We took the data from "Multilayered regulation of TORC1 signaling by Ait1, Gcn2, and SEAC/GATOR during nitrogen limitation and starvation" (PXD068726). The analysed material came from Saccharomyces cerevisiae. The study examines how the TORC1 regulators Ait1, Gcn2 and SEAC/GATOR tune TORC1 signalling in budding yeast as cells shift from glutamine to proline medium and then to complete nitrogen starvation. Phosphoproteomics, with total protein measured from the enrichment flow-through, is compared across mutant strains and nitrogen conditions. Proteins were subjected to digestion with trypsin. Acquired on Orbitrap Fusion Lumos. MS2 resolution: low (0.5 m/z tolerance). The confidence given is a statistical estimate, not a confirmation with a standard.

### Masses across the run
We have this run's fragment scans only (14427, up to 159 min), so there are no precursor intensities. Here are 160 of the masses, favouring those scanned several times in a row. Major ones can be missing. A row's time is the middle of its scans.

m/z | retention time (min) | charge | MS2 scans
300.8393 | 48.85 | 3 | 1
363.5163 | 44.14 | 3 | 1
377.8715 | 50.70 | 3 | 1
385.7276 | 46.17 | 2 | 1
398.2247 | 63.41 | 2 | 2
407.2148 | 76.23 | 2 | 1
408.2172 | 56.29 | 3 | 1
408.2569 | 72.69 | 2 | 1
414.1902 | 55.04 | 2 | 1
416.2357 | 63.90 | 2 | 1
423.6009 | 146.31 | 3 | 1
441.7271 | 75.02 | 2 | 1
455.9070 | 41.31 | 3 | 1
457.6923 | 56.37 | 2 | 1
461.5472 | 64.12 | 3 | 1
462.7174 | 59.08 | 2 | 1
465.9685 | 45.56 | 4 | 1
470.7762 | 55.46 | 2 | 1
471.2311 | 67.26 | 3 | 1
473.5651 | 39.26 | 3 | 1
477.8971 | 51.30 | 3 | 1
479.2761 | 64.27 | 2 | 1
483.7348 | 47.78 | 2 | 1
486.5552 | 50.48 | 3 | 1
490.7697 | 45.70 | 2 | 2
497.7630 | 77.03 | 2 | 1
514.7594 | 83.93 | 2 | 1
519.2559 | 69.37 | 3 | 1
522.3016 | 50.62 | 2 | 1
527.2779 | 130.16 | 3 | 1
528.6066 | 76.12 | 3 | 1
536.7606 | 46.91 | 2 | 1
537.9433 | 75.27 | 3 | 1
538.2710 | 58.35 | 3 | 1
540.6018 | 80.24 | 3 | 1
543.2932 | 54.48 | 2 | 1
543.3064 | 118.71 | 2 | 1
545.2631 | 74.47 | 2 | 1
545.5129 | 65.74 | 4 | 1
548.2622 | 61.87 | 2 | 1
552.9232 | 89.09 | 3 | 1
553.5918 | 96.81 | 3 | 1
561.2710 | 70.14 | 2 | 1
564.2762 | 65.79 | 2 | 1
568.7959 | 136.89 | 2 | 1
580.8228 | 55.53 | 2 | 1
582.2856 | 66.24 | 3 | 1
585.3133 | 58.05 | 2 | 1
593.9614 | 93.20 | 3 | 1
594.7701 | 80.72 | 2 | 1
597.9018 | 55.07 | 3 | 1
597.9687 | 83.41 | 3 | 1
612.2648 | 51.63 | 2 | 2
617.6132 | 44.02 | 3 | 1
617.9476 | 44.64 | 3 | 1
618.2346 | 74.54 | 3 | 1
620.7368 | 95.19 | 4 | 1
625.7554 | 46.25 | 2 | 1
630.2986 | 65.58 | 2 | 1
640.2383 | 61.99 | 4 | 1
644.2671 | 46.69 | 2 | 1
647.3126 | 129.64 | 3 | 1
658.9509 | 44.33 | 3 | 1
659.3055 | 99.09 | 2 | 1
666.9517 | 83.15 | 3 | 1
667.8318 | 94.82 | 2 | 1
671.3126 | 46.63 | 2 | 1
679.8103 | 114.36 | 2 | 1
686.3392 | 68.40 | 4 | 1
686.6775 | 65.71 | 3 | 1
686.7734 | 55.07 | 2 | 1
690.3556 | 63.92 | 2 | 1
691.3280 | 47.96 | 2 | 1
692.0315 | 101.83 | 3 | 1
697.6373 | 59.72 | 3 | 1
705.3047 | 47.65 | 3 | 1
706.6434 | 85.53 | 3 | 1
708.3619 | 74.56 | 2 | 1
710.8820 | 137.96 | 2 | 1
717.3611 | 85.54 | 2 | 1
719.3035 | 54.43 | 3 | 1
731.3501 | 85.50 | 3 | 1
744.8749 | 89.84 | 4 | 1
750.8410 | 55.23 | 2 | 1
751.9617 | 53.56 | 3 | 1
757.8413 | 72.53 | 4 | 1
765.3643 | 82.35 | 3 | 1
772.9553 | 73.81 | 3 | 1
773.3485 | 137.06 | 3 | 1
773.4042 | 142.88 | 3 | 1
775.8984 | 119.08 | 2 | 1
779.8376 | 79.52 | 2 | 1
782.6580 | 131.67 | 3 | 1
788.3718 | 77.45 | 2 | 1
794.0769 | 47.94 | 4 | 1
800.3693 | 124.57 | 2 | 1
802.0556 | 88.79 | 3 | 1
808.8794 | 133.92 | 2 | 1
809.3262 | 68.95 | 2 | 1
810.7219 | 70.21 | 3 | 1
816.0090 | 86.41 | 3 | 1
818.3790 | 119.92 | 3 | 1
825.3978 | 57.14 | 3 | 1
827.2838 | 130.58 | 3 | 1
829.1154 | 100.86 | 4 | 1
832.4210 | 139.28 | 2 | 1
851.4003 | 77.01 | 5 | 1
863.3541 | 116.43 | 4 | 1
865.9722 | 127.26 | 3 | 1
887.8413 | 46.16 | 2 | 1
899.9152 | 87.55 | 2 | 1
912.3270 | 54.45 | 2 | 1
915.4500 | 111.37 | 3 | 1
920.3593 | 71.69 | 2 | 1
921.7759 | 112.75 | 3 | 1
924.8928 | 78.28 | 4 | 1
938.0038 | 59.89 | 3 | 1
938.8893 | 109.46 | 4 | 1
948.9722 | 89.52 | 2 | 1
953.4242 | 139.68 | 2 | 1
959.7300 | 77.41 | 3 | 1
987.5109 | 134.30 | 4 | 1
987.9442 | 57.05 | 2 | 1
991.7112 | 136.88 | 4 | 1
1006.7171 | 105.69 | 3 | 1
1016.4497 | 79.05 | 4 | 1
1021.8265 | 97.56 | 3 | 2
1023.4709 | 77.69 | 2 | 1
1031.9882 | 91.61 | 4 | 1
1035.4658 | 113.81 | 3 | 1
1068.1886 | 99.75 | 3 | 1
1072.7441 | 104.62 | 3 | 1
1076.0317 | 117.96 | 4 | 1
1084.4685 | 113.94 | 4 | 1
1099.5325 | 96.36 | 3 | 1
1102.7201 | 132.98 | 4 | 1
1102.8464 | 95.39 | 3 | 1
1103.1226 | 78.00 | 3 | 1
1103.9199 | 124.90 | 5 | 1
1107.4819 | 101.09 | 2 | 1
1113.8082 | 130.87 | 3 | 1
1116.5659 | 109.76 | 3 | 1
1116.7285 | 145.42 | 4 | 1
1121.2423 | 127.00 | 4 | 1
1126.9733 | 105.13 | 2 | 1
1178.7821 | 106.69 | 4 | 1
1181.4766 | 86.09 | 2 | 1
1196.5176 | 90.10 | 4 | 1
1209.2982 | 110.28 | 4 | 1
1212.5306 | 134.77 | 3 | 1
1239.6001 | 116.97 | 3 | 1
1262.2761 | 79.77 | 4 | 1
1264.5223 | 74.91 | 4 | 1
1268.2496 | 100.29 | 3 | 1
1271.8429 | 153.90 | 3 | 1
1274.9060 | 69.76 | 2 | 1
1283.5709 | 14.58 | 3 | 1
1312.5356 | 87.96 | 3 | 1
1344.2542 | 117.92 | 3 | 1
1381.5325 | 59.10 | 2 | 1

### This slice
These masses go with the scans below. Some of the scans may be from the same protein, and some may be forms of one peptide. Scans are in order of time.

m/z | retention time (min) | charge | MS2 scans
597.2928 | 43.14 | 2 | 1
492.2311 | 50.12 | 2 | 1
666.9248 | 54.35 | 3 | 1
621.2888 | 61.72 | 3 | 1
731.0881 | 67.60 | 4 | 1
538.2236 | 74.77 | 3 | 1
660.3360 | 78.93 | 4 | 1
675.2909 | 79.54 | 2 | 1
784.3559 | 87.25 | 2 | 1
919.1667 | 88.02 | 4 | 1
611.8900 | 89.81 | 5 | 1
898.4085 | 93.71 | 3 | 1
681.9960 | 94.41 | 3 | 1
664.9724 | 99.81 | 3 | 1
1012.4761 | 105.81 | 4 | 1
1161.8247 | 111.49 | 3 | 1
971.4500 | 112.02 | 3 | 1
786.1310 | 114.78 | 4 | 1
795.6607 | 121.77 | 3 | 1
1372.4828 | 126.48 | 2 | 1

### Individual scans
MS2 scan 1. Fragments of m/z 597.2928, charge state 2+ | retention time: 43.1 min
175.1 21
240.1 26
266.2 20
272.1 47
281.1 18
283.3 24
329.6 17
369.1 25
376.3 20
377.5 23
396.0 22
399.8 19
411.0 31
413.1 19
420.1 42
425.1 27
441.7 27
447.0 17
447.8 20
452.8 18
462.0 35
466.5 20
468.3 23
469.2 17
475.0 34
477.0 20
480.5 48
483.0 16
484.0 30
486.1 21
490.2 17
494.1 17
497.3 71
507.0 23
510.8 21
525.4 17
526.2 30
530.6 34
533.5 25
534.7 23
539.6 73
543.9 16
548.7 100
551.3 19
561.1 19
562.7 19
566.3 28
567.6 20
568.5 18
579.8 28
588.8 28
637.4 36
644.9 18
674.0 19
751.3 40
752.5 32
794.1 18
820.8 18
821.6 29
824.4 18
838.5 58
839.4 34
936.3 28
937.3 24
Candidate: GSISNAS(+79.97)PKPR
Match confidence: 0.98
Protein: Rho-type GTPase-activating protein 2 (RGA2, Q06407)
Assigned peaks:
175.1 → y1
240.1 → b3-H2O
272.1 → y2
497.3 → y4
525.4 → y9++
548.7 → precursor-H3PO4++
566.3 → y5-H3PO4
637.4 → y6-H3PO4
751.3 → y7-H3PO4
824.4 → b9-H3PO4
838.5 → y8-H3PO4
839.4 → y8-H3PO4 isotope
936.3 → y8

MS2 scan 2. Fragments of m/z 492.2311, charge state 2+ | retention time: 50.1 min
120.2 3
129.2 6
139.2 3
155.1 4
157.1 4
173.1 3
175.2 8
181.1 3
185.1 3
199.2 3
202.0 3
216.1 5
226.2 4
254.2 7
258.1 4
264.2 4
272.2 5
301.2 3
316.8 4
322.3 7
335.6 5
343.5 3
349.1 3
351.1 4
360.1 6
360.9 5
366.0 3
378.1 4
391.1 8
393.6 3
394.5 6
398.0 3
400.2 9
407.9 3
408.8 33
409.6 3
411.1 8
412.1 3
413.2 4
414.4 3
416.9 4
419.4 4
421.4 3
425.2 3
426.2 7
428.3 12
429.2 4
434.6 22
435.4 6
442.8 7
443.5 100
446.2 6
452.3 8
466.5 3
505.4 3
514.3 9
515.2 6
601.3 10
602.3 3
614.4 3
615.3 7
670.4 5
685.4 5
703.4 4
Candidate: SPS(+79.97)GFRPR
Match confidence: 0.95
Also possible: S(+79.97)PSGFRPR - 0.05
The site of the modification is ambiguous.
Protein: Triacylglycerol lipase 4 (TGL4, P36165)
Assigned peaks, assuming the first:
120.2 → F immonium
175.2 → y1
185.1 → b2
272.2 → y2
400.2 → y6++ or y7-H3PO4++
408.8 → b4
411.1 → y3-NH3
412.1 → y3-NH3 isotope
428.3 → y3
429.2 → y3 isotope
443.5 → precursor-H3PO4++

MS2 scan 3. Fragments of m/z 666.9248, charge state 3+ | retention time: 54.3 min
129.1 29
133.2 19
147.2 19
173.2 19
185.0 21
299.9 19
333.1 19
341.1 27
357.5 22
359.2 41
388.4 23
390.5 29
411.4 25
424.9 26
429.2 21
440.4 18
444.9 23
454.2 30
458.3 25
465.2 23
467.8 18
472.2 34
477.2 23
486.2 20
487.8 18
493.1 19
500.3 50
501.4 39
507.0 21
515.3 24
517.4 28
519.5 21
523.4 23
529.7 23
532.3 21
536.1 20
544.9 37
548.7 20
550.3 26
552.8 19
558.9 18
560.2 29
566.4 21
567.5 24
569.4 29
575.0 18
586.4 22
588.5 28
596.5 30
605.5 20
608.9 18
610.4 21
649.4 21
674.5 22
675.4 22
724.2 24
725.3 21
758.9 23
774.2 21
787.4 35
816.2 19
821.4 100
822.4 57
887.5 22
Candidate: DSC(+57.02)HC(+57.02)GSTC(+57.02)LPSC(+57.02)SGGEK
Match confidence: 0.95
Protein: Metallothionein-like protein CRS5 (CRS5, P41902)
Assigned peaks:
147.2 → y1
333.1 → y3
359.2 → b6++
411.4 → y8++
467.8 → y9++
477.2 → y5
500.3 → b4
821.4 → y8
822.4 → y8 isotope
887.5 → b8-H2O

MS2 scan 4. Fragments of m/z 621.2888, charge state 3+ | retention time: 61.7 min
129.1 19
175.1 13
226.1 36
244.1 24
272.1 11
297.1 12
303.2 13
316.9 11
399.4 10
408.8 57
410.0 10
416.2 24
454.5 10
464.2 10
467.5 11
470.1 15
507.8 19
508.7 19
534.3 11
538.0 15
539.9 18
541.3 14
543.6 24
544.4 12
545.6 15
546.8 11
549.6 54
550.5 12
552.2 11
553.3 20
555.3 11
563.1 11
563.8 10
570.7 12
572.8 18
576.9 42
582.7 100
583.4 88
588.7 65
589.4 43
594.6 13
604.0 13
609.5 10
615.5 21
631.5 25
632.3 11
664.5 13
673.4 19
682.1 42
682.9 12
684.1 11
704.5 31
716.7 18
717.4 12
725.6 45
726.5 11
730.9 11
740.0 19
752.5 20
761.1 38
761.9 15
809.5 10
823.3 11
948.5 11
Candidate: ENASTYGRS(+79.97)PSGFRPR
Match confidence: 0.90
Also possible: ENASTYGRSPS(+79.97)GFRPR - 0.05
The site of the modification is ambiguous.
Protein: Triacylglycerol lipase 4 (TGL4, P36165)
Assigned peaks, assuming the first:
175.1 → y1
226.1 → b2-H2O
244.1 → b2
272.1 → y2
297.1 → b3-H2O
408.8 → y7++
588.7 → precursor-H3PO4+++
631.5 → y11-H3PO4++
682.1 → y12-H3PO4++
725.6 → y13-H3PO4++
730.9 → y12++
761.1 → y14-H3PO4++
948.5 → b9-H3PO4

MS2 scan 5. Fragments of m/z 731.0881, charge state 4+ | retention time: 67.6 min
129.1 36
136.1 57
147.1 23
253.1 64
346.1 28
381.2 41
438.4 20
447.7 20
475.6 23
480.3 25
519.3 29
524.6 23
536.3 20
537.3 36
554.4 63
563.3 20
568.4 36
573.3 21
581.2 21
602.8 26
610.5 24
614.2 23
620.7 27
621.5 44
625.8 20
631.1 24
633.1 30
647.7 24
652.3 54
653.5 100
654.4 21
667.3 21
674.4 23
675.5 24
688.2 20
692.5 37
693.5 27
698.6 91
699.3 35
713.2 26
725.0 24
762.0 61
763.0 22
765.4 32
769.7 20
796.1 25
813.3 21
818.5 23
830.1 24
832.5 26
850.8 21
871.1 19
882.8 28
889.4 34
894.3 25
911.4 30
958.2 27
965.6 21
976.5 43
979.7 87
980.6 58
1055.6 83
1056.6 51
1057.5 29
Candidate: DHQVGDLESQQRS(+79.97)PNSSSGGTTNIAQK
Match confidence: 0.45
Also possible: DHQVGDLES(+79.97)QQRSPNSSSGGTTNIAQK - 0.40; DHQVGDLESQQRSPNS(+79.97)SSGGTTNIAQK - 0.05; DHQVGDLESQQRSPNSS(+79.97)SGGTTNIAQK - 0.05
The site of the modification is ambiguous.
Protein: Rho-type GTPase-activating protein 2 (RGA2, Q06407)
Assigned peaks, assuming the first:
129.1 → y1-H2O
147.1 → y1
253.1 → b2
346.1 → y3
381.2 → b3
447.7 → b8++
480.3 → b4
519.3 → b5-H2O
537.3 → b5
573.3 → y5
633.1 → y13++
652.3 → b6
674.4 → y6
765.4 → b7
832.5 → y8
889.4 → y9
894.3 → b8
965.6 → y19-H3PO4++
976.5 → y10

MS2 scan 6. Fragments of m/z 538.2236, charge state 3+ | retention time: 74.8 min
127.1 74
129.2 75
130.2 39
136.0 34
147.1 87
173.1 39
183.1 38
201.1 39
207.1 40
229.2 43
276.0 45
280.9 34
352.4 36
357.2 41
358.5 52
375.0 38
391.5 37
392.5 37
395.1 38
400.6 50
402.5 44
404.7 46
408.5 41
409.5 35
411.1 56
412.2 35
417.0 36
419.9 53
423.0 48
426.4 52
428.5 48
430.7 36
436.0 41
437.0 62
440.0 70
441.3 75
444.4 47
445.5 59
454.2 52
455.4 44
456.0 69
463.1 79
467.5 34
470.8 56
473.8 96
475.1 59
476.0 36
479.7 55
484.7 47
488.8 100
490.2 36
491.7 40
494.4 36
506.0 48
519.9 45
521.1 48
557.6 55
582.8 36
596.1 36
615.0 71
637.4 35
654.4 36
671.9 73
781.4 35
Candidate: GDNNS(+79.97)SHS(+79.97)PISPLK
Match confidence: 0.40
Also possible: GDNNSSHS(+79.97)PIS(+79.97)PLK - 0.25; GDNNSS(+79.97)HS(+79.97)PISPLK - 0.20; other - 0.15
The site of the modification is ambiguous.
Protein: Protein SGT1 (SGT1, Q08446)
Assigned peaks, assuming the first:
147.1 → y1
173.1 → b2
357.2 → y3
444.4 → y4
479.7 → y8++ or b9-H3PO4++
506.0 → precursor-H3PO4+++
654.4 → y6

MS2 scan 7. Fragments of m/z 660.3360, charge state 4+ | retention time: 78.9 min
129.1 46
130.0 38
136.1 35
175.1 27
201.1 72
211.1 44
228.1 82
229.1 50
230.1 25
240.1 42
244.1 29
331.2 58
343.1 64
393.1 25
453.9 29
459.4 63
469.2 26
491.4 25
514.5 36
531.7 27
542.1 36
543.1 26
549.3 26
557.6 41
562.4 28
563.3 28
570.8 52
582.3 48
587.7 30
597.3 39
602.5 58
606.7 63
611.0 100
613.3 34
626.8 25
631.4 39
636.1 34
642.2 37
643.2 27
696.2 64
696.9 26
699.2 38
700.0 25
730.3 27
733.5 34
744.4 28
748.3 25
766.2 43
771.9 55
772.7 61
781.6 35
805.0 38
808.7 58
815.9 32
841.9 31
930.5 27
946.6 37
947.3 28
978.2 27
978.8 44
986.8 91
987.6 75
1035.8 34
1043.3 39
Candidate: VQDLINDLSKQET(+79.97)KSEVGDKPSK
Match confidence: 0.60
Also possible: VQDLINDLS(+79.97)KQETKSEVGDKPSK - 0.25; VQDLINDLSKQETKS(+79.97)EVGDKPSK - 0.15
The site of the modification is ambiguous.
Protein: Protein SNQ2 (SNQ2, P32568)
Assigned peaks, assuming the first:
129.1 → y1-H2O
228.1 → b2
331.2 → y3
343.1 → b3
459.4 → y4
631.4 → y6
636.1 → precursor-H3PO4++++
730.3 → y7
766.2 → y20+++
946.6 → y9
978.8 → y17++
1035.8 → y18++

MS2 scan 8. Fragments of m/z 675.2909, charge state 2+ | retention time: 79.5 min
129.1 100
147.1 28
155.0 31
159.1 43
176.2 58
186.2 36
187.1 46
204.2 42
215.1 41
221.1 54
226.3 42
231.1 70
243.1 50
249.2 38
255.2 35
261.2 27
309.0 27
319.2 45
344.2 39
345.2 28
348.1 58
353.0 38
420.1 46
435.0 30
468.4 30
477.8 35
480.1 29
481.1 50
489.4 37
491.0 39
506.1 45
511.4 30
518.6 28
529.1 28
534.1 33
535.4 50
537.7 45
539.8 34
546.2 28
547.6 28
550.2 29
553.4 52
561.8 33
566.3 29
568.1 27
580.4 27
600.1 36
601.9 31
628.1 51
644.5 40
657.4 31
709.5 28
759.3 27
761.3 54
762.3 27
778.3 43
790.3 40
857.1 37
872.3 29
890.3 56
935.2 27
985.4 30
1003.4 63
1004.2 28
Candidate: FTLETNS(+79.97)ESNK
Match confidence: 0.80
Also possible: FTLETNSES(+79.97)NK - 0.15
The site of the modification is ambiguous.
Protein: SIR4-interacting protein SIF2 (SIF2, P38262)
Assigned peaks, assuming the first:
129.1 → y1-H2O
147.1 → y1
221.1 → a2
231.1 → b2-H2O
243.1 → y2-H2O
249.2 → b2
261.2 → y2
344.2 → b3-H2O
348.1 → y3
546.2 → y5-H3PO4
601.9 → y10++
761.3 → y7-H3PO4
762.3 → y7-H3PO4 isotope
890.3 → y8-H3PO4
1003.4 → y9-H3PO4
1004.2 → y9-H3PO4 isotope

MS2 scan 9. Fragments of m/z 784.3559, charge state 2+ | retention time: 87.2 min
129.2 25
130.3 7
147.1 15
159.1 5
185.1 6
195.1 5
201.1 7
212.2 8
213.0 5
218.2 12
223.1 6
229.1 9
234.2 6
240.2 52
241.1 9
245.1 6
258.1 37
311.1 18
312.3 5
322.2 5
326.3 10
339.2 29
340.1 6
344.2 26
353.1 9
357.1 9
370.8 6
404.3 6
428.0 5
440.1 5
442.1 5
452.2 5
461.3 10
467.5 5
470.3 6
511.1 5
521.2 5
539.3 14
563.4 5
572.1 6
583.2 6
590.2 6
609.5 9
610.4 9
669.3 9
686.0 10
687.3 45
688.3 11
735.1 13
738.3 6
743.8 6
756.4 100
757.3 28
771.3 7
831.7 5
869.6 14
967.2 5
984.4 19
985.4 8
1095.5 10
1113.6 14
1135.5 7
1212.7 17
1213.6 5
Candidate: EQVEDIPS(+79.97)EGSVAK
Match confidence: 0.95
Protein: 25S rRNA (adenine(645)-N(1))-methyltransferase (RRP8, P38961)
Assigned peaks:
129.2 → y1-H2O
147.1 → y1
201.1 → y2-NH3
218.2 → y2
240.2 → b2-H2O
258.1 → b2
339.2 → b3-H2O
357.1 → b3
404.3 → y4
461.3 → y5
583.2 → b5-H2O
590.2 → y6
756.4 → y8-H3PO4
757.3 → y7
869.6 → y9-H3PO4
984.4 → y10-H3PO4
985.4 → y10-H3PO4 isotope
1113.6 → y11-H3PO4
1212.7 → y12-H3PO4
1213.6 → y12-H3PO4 isotope

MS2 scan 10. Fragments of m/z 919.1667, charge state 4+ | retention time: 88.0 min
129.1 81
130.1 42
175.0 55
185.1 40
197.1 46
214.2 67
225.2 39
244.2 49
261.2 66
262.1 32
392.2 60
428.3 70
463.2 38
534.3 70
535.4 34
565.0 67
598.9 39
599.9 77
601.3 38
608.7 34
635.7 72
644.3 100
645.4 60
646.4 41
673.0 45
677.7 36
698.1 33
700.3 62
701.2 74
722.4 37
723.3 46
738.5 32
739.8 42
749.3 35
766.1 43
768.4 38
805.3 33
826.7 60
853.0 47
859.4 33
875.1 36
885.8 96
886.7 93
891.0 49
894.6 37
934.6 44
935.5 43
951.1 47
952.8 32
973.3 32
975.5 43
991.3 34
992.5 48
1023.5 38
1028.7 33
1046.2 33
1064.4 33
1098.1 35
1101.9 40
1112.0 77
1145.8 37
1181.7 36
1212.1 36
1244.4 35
Candidate: QLALDEHDS(+79.97)HSAILEQPSHSTNC(+57.02)SSSNIAAMNK selected as M+1
Match confidence: 0.40
Also possible: QLALDEHDSHS(+79.97)AILEQPSHSTNC(+57.02)SSSNIAAMNK selected as M+1 - 0.40; other - 0.20
The site of the modification is ambiguous.
Protein: AMP deaminase (AMD1, P15274), if the peptide is right
Assigned peaks, assuming the first:
129.1 → y1-H2O
214.2 → a2
261.2 → y2
392.2 → y3
463.2 → y4
534.3 → y5
749.3 → b13++
894.6 → precursor-H3PO4++++
934.6 → b16++
1046.2 → b19-H3PO4++

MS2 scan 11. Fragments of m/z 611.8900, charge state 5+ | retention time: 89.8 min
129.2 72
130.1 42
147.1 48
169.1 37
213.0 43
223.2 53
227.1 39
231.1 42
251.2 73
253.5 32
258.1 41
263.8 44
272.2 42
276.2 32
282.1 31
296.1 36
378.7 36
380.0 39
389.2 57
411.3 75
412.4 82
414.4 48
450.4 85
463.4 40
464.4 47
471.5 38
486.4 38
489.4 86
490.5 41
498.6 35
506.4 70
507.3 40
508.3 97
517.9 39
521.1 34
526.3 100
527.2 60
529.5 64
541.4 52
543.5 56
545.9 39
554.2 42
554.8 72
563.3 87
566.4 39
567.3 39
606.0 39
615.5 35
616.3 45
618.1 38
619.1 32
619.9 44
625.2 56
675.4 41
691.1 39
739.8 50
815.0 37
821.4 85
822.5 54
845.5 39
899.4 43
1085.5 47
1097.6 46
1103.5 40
Candidate: EETKKEGDDAPES(+79.97)PDIHFEPVVHLEK
Match confidence: 0.98
Protein: Ran-specific GTPase-activating protein 1 (YRB1, P41920)
Assigned peaks:
147.1 → y1
231.1 → a2
276.2 → y2
389.2 → y3
526.3 → y4
616.3 → b5
625.2 → y5
821.4 → y7
822.5 → y7 isotope
899.4 → b8-H2O or y23+++
1097.6 → y9
1103.5 → b10

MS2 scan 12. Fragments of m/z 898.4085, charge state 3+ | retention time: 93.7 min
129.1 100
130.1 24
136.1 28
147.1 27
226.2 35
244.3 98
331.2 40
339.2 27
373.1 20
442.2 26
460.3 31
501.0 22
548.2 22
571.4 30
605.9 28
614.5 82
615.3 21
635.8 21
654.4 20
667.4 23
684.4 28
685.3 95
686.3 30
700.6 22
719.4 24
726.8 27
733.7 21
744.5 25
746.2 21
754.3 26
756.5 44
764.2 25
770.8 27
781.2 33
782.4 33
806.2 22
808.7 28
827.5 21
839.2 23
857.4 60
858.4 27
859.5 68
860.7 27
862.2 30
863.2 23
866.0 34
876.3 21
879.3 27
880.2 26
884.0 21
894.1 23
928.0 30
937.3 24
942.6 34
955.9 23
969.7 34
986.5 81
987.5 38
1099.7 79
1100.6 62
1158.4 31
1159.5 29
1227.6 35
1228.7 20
Candidate: GDNNSSHS(+79.97)PIS(+79.97)PLKIETAPQESPK
Match confidence: 0.50
Also possible: GDNNS(+79.97)SHSPIS(+79.97)PLKIETAPQESPK - 0.30; GDNNSS(+79.97)HSPIS(+79.97)PLKIETAPQESPK - 0.15
The site of the modification is ambiguous.
Protein: Protein SGT1 (SGT1, Q08446)
Assigned peaks, assuming the first:
129.1 → y1-H2O
147.1 → y1
226.2 → y2-H2O
244.3 → y2
331.2 → y3
373.1 → a4
442.2 → y4-H2O
460.3 → y4
605.9 → y16+++
614.5 → y11++
685.3 → y6
686.3 → y6 isotope
719.4 → y13++
733.7 → b13++
756.5 → y7
781.2 → b8-H3PO4
857.4 → y8
858.4 → y8 isotope
859.5 → y15++
862.2 → b8-NH3
866.0 → precursor-H3PO4+++
879.3 → b8
942.6 → y17-H3PO4++
955.9 → b18-H3PO4++
969.7 → b17++
986.5 → y9
987.5 → y9 isotope
1099.7 → y10
1100.6 → y10 isotope
1158.4 → b11-H3PO4
1159.5 → b11-H3PO4 isotope
1227.6 → y11
1228.7 → y11 isotope

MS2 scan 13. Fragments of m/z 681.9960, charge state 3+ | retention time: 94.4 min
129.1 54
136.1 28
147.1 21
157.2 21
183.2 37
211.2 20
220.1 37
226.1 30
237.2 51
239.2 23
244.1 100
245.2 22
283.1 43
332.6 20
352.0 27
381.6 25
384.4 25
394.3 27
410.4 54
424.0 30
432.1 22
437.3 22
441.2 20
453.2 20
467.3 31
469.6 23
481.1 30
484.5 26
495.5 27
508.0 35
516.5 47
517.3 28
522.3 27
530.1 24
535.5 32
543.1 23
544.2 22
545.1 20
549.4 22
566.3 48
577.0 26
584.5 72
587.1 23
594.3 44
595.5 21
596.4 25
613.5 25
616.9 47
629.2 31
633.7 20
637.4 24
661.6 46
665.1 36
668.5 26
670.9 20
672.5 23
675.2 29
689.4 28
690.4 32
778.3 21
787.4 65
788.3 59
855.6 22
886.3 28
Candidate: VHDELPSPGKVPLS(+79.97)PS(+79.97)PK
Match confidence: 0.99
Protein: Rho-type GTPase-activating protein 2 (RGA2, Q06407)
Assigned peaks:
129.1 → y1-H2O
147.1 → y1
237.2 → b2
244.1 → y2
453.2 → a4
481.1 → b4
484.5 → y13+++
594.3 → b5
595.5 → b5 isotope
629.2 → b12++
675.2 → y5
690.4 → y6-H3PO4
778.3 → b7
787.4 → y7-H3PO4
788.3 → y6
855.6 → y16-H3PO4++

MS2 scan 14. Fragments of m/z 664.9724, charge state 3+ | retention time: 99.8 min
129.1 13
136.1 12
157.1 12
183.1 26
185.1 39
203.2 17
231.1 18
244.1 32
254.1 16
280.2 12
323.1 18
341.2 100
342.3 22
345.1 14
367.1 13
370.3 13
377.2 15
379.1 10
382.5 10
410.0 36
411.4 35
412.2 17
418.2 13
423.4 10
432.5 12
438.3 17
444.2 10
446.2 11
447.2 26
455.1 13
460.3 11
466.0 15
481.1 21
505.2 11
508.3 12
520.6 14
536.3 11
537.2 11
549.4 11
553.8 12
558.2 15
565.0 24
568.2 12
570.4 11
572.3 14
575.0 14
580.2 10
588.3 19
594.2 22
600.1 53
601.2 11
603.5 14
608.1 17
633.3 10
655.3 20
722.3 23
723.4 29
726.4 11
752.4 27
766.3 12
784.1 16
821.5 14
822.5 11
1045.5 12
Candidate: DDNVRPS(+79.97)PIS(+79.97)PSINPPK
Match confidence: 0.99
Protein: Verprolin (VRP1, P37370)
Assigned peaks:
129.1 → y1-H2O
231.1 → b2
244.1 → y2
341.2 → y3
345.1 → b3
411.4 → y8-H3PO4++
444.2 → b4
455.1 → y4
460.3 → y8++
481.1 → b8++
568.2 → y5
572.3 → b10-H3PO4++ or a5
600.1 → y11-H3PO4++ or b5
655.3 → y6
726.4 → y13-H3PO4++
752.4 → y7
766.3 → b7-H3PO4

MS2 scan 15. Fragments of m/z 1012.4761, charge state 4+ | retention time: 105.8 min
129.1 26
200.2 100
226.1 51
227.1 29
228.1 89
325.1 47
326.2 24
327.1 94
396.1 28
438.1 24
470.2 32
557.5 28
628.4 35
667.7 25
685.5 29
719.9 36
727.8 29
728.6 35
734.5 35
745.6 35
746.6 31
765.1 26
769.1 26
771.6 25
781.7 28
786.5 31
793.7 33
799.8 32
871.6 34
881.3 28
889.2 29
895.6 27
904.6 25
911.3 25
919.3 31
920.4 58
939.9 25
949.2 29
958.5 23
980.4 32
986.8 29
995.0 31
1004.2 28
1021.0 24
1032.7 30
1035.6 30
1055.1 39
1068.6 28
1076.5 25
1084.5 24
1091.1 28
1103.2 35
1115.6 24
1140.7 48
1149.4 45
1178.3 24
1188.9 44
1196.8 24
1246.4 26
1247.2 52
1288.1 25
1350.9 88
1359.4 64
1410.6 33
Candidate: NLVSSNEDQQLTPQVLVSQERDESSLNDNNDNDNSK selected as M+1
Match confidence: 0.90
Protein: Rho-type GTPase-activating protein 2 (RGA2, Q06407)
Assigned peaks:
129.1 → y1-H2O
200.2 → a2
228.1 → b2
327.1 → b3
396.1 → b4-H2O
727.8 → y19+++
920.4 → y8
1035.6 → y9
1091.1 → y19++
1115.6 → b10
1140.7 → y20++
1149.4 → y10
1196.8 → y21++
1246.4 → y22++
1359.4 → y24++

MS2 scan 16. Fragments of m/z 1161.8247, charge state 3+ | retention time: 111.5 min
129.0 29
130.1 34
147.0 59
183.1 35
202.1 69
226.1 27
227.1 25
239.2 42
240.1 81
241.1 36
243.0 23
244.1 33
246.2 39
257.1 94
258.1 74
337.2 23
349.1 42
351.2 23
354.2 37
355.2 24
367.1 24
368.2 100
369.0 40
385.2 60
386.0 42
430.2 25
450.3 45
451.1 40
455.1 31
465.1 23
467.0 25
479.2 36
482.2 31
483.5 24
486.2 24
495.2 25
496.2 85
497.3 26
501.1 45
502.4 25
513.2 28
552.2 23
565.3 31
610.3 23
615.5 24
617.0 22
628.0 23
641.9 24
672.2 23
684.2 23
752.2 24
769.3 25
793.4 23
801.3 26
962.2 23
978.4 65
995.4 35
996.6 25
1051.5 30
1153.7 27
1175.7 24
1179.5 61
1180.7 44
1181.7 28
Candidate: AGEDGASTVERETQEDDTNSIDS(+79.97)SDDLDGFVK selected as M+1
Match confidence: 0.25
Also possible: AGEDGAS(+79.97)TVERETQEDDTNSIDSSDDLDGFVK selected as M+1 - 0.20; AGEDGASTVERETQEDDTNS(+79.97)IDSSDDLDGFVK selected as M+1 - 0.10; AGEDGAST(+79.97)VERETQEDDTNSIDSSDDLDGFVK selected as M+1 - 0.10; other - 0.35
The site of the modification is ambiguous.
Protein: SIR4-interacting protein SIF2 (SIF2, P38262), if the peptide is right
Assigned peaks, assuming the first:
129.0 → b2
147.0 → y1
246.2 → y2
430.2 → b5
450.3 → y4
501.1 → b6
565.3 → y5
793.4 → y7
962.2 → y17++ or y26-H3PO4+++
995.4 → y9
1179.5 → y11-H3PO4
1180.7 → y11-H3PO4 isotope

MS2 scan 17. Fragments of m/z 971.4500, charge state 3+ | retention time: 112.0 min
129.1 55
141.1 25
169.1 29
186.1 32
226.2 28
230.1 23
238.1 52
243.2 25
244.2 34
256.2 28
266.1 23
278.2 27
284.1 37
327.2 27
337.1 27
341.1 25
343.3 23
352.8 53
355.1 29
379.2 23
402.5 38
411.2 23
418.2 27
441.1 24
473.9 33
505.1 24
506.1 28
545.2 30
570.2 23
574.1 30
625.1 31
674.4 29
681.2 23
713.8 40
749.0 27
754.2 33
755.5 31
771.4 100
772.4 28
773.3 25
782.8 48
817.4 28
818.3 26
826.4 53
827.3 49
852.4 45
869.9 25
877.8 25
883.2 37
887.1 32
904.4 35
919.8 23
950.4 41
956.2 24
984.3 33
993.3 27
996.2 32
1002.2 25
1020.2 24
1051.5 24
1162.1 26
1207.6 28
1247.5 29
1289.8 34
Candidate: GQSDST(+79.97)IYNTLPQHGNFTVPEFNHK selected as M+1
Match confidence: 0.25
Also possible: GQSDS(+79.97)TIYNTLPQHGNFTVPEFNHK selected as M+1 - 0.20; GQSDSTIYNT(+79.97)LPQHGNFTVPEFNHK selected as M+1 - 0.20; GQS(+79.97)DSTIYNTLPQHGNFTVPEFNHK selected as M+1 - 0.15; other - 0.20
The site of the modification is ambiguous.
Protein: Rho-type GTPase-activating protein 2 (RGA2, Q06407)
Assigned peaks, assuming the first:
129.1 → y1-H2O
169.1 → b2-NH3
186.1 → b2
256.2 → b3-NH3
266.1 → y2-H2O
284.1 → y2
545.2 → y4
674.4 → y5
713.8 → y12++
771.4 → y6
772.4 → y6 isotope
817.4 → y14-H2O++
826.4 → y14++
883.2 → y15++
1289.8 → y11

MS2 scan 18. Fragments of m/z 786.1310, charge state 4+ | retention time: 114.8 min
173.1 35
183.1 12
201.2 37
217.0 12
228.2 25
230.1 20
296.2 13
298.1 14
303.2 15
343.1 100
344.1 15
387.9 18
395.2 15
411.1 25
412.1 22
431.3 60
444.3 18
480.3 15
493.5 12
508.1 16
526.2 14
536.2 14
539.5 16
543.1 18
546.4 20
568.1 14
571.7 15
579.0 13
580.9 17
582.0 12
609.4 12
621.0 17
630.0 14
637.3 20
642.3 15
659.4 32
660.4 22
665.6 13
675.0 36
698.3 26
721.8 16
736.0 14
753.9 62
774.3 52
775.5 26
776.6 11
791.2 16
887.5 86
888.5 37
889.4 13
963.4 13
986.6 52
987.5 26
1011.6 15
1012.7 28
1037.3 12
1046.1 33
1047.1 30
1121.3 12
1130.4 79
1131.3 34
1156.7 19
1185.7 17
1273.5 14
Candidate: LNDLSLEPAPSHDEQDGS(+79.97)GLVIDIDQRK
Match confidence: 0.45
Also possible: LNDLSLEPAPS(+79.97)HDEQDGSGLVIDIDQRK - 0.40; other - 0.15
The site of the modification is ambiguous.
Protein: AMP deaminase (AMD1, P15274)
Assigned peaks, assuming the first:
228.2 → b2
303.2 → y2
343.1 → b3
387.9 → y6++
431.3 → y3
444.3 → y7++
546.4 → y4
579.0 → y10++ or y15-H2O+++
659.4 → y5
698.3 → y18+++
753.9 → y20+++ or y21-H3PO4+++
774.3 → y6
775.5 → y6 isotope
887.5 → y7
888.5 → y7 isotope
986.6 → y8
987.5 → y8 isotope
1130.4 → y20++
1156.7 → y10

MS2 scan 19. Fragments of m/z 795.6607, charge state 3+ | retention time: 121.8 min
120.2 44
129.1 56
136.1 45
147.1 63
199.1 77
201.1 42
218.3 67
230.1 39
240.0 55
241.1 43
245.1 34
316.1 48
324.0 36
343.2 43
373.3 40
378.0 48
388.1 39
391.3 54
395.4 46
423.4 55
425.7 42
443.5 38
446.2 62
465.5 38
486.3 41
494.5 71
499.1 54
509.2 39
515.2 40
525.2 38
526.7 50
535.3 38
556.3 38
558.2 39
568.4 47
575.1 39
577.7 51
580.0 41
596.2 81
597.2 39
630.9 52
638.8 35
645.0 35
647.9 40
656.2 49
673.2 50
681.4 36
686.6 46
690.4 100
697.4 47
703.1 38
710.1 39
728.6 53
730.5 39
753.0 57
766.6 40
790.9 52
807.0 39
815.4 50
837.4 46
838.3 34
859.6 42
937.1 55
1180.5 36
Candidate: EQFSSESS(+79.97)GANDEVFDDLEAK selected as M+1
Match confidence: 0.30
Also possible: EQFSSES(+79.97)SGANDEVFDDLEAK selected as M+1 - 0.30; EQFSS(+79.97)ESSGANDEVFDDLEAK selected as M+1 - 0.15; EQFS(+79.97)SESSGANDEVFDDLEAK selected as M+1 - 0.15
The site of the modification is ambiguous.
Protein: Protein SNQ2 (SNQ2, P32568)
Assigned peaks, assuming the first:
120.2 → F immonium
147.1 → y1
218.3 → y2
230.1 → a2
575.1 → y5
647.9 → y11++
690.4 → y6
837.4 → y7
1180.5 → y10

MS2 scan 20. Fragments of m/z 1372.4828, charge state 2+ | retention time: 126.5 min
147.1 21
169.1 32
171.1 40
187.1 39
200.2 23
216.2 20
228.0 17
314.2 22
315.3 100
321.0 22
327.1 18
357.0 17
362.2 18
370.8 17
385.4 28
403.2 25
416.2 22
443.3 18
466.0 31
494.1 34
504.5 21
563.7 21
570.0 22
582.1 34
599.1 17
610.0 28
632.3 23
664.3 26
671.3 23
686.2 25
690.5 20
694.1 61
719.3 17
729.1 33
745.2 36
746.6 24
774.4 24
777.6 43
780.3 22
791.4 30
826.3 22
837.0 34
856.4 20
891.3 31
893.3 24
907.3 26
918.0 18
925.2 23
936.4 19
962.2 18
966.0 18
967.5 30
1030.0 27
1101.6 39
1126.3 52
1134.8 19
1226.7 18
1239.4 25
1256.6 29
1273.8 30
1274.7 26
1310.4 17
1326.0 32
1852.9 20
Candidate: DMDADDS(+79.97)S(+79.97)DDEDGDLNELESTPAK
Match confidence: 0.90
Protein: Guanine nucleotide exchange factor SRM1 (SRM1, P21827)
Assigned peaks:
147.1 → y1
200.2 → y2-H2O
315.3 → y3
362.2 → b3
416.2 → y4
632.3 → y6
745.2 → y7
856.4 → y8-H2O
1101.6 → y10
1256.6 → y12-NH3
1273.8 → y12
1274.7 → y12 isotope

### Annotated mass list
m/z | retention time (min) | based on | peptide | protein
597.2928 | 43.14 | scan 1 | GSISNAS(+79.97)PKPR | RGA2
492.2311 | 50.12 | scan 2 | SPS(+79.97)GFRPR (site uncertain) | TGL4
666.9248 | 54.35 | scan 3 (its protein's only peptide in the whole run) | DSC(+57.02)HC(+57.02)GSTC(+57.02)LPSC(+57.02)SGGEK | CRS5 (rests on one peptide)
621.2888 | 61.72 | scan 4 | ENASTYGRS(+79.97)PSGFRPR (site uncertain) | TGL4
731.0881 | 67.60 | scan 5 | DHQVGDLESQQRS(+79.97)PNSSSGGTTNIAQK (site uncertain) | RGA2
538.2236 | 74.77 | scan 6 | GDNNS(+79.97)SHS(+79.97)PISPLK (site uncertain) | SGT1
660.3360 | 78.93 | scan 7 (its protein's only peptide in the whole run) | VQDLINDLSKQET(+79.97)KSEVGDKPSK (site uncertain) | SNQ2 (rests on one peptide)
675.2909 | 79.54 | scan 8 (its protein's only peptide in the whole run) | FTLETNS(+79.97)ESNK (site uncertain) | SIF2 (rests on one peptide)
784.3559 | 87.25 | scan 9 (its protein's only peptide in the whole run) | EQVEDIPS(+79.97)EGSVAK | RRP8 (rests on one peptide)
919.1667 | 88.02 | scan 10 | QLALDEHDS(+79.97)HSAILEQPSHSTNC(+57.02)SSSNIAAMNK selected as M+1 (only a guess) | AMD1, if the peptide is right
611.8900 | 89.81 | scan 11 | EETKKEGDDAPES(+79.97)PDIHFEPVVHLEK | YRB1
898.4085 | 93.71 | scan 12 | GDNNSSHS(+79.97)PIS(+79.97)PLKIETAPQESPK (site uncertain) | SGT1
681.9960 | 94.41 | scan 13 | VHDELPSPGKVPLS(+79.97)PS(+79.97)PK | RGA2
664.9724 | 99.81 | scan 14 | DDNVRPS(+79.97)PIS(+79.97)PSINPPK | VRP1
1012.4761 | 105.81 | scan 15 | NLVSSNEDQQLTPQVLVSQERDESSLNDNNDNDNSK selected as M+1 | RGA2
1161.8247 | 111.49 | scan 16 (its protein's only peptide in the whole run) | AGEDGASTVERETQEDDTNSIDS(+79.97)SDDLDGFVK selected as M+1 (only a guess) | SIF2, if the peptide is right (rests on one peptide)
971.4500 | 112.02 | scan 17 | GQSDST(+79.97)IYNTLPQHGNFTVPEFNHK selected as M+1 (site uncertain) | RGA2
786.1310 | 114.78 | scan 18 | LNDLSLEPAPSHDEQDGS(+79.97)GLVIDIDQRK (site uncertain) | AMD1
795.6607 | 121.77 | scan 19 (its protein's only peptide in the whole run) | EQFSSESS(+79.97)GANDEVFDDLEAK selected as M+1 (site uncertain) | SNQ2 (rests on one peptide)
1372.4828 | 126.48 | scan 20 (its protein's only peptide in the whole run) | DMDADDS(+79.97)S(+79.97)DDEDGDLNELESTPAK | SRM1 (rests on one peptide)

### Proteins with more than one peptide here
- Scans 1, 5, 13, 15 and 17: 5 peptides of Rho-type GTPase-activating protein 2 (RGA2, Q06407). These scans cover residues 180-215, 495-519, 701-711, 721-747 and 757-774 of its 1009 residues.
- Scans 2 and 4: 2 peptides of Triacylglycerol lipase 4 (TGL4, P36165). These scans cover residues 705-720 of its 910 residues.
- Scans 6 and 12: 2 peptides of Protein SGT1 (SGT1, Q08446). These scans cover residues 161-184 of its 395 residues.
- Scans 7 and 19: 2 peptides of Protein SNQ2 (SNQ2, P32568). These scans cover residues 830-850 and 1141-1163 of its 1501 residues.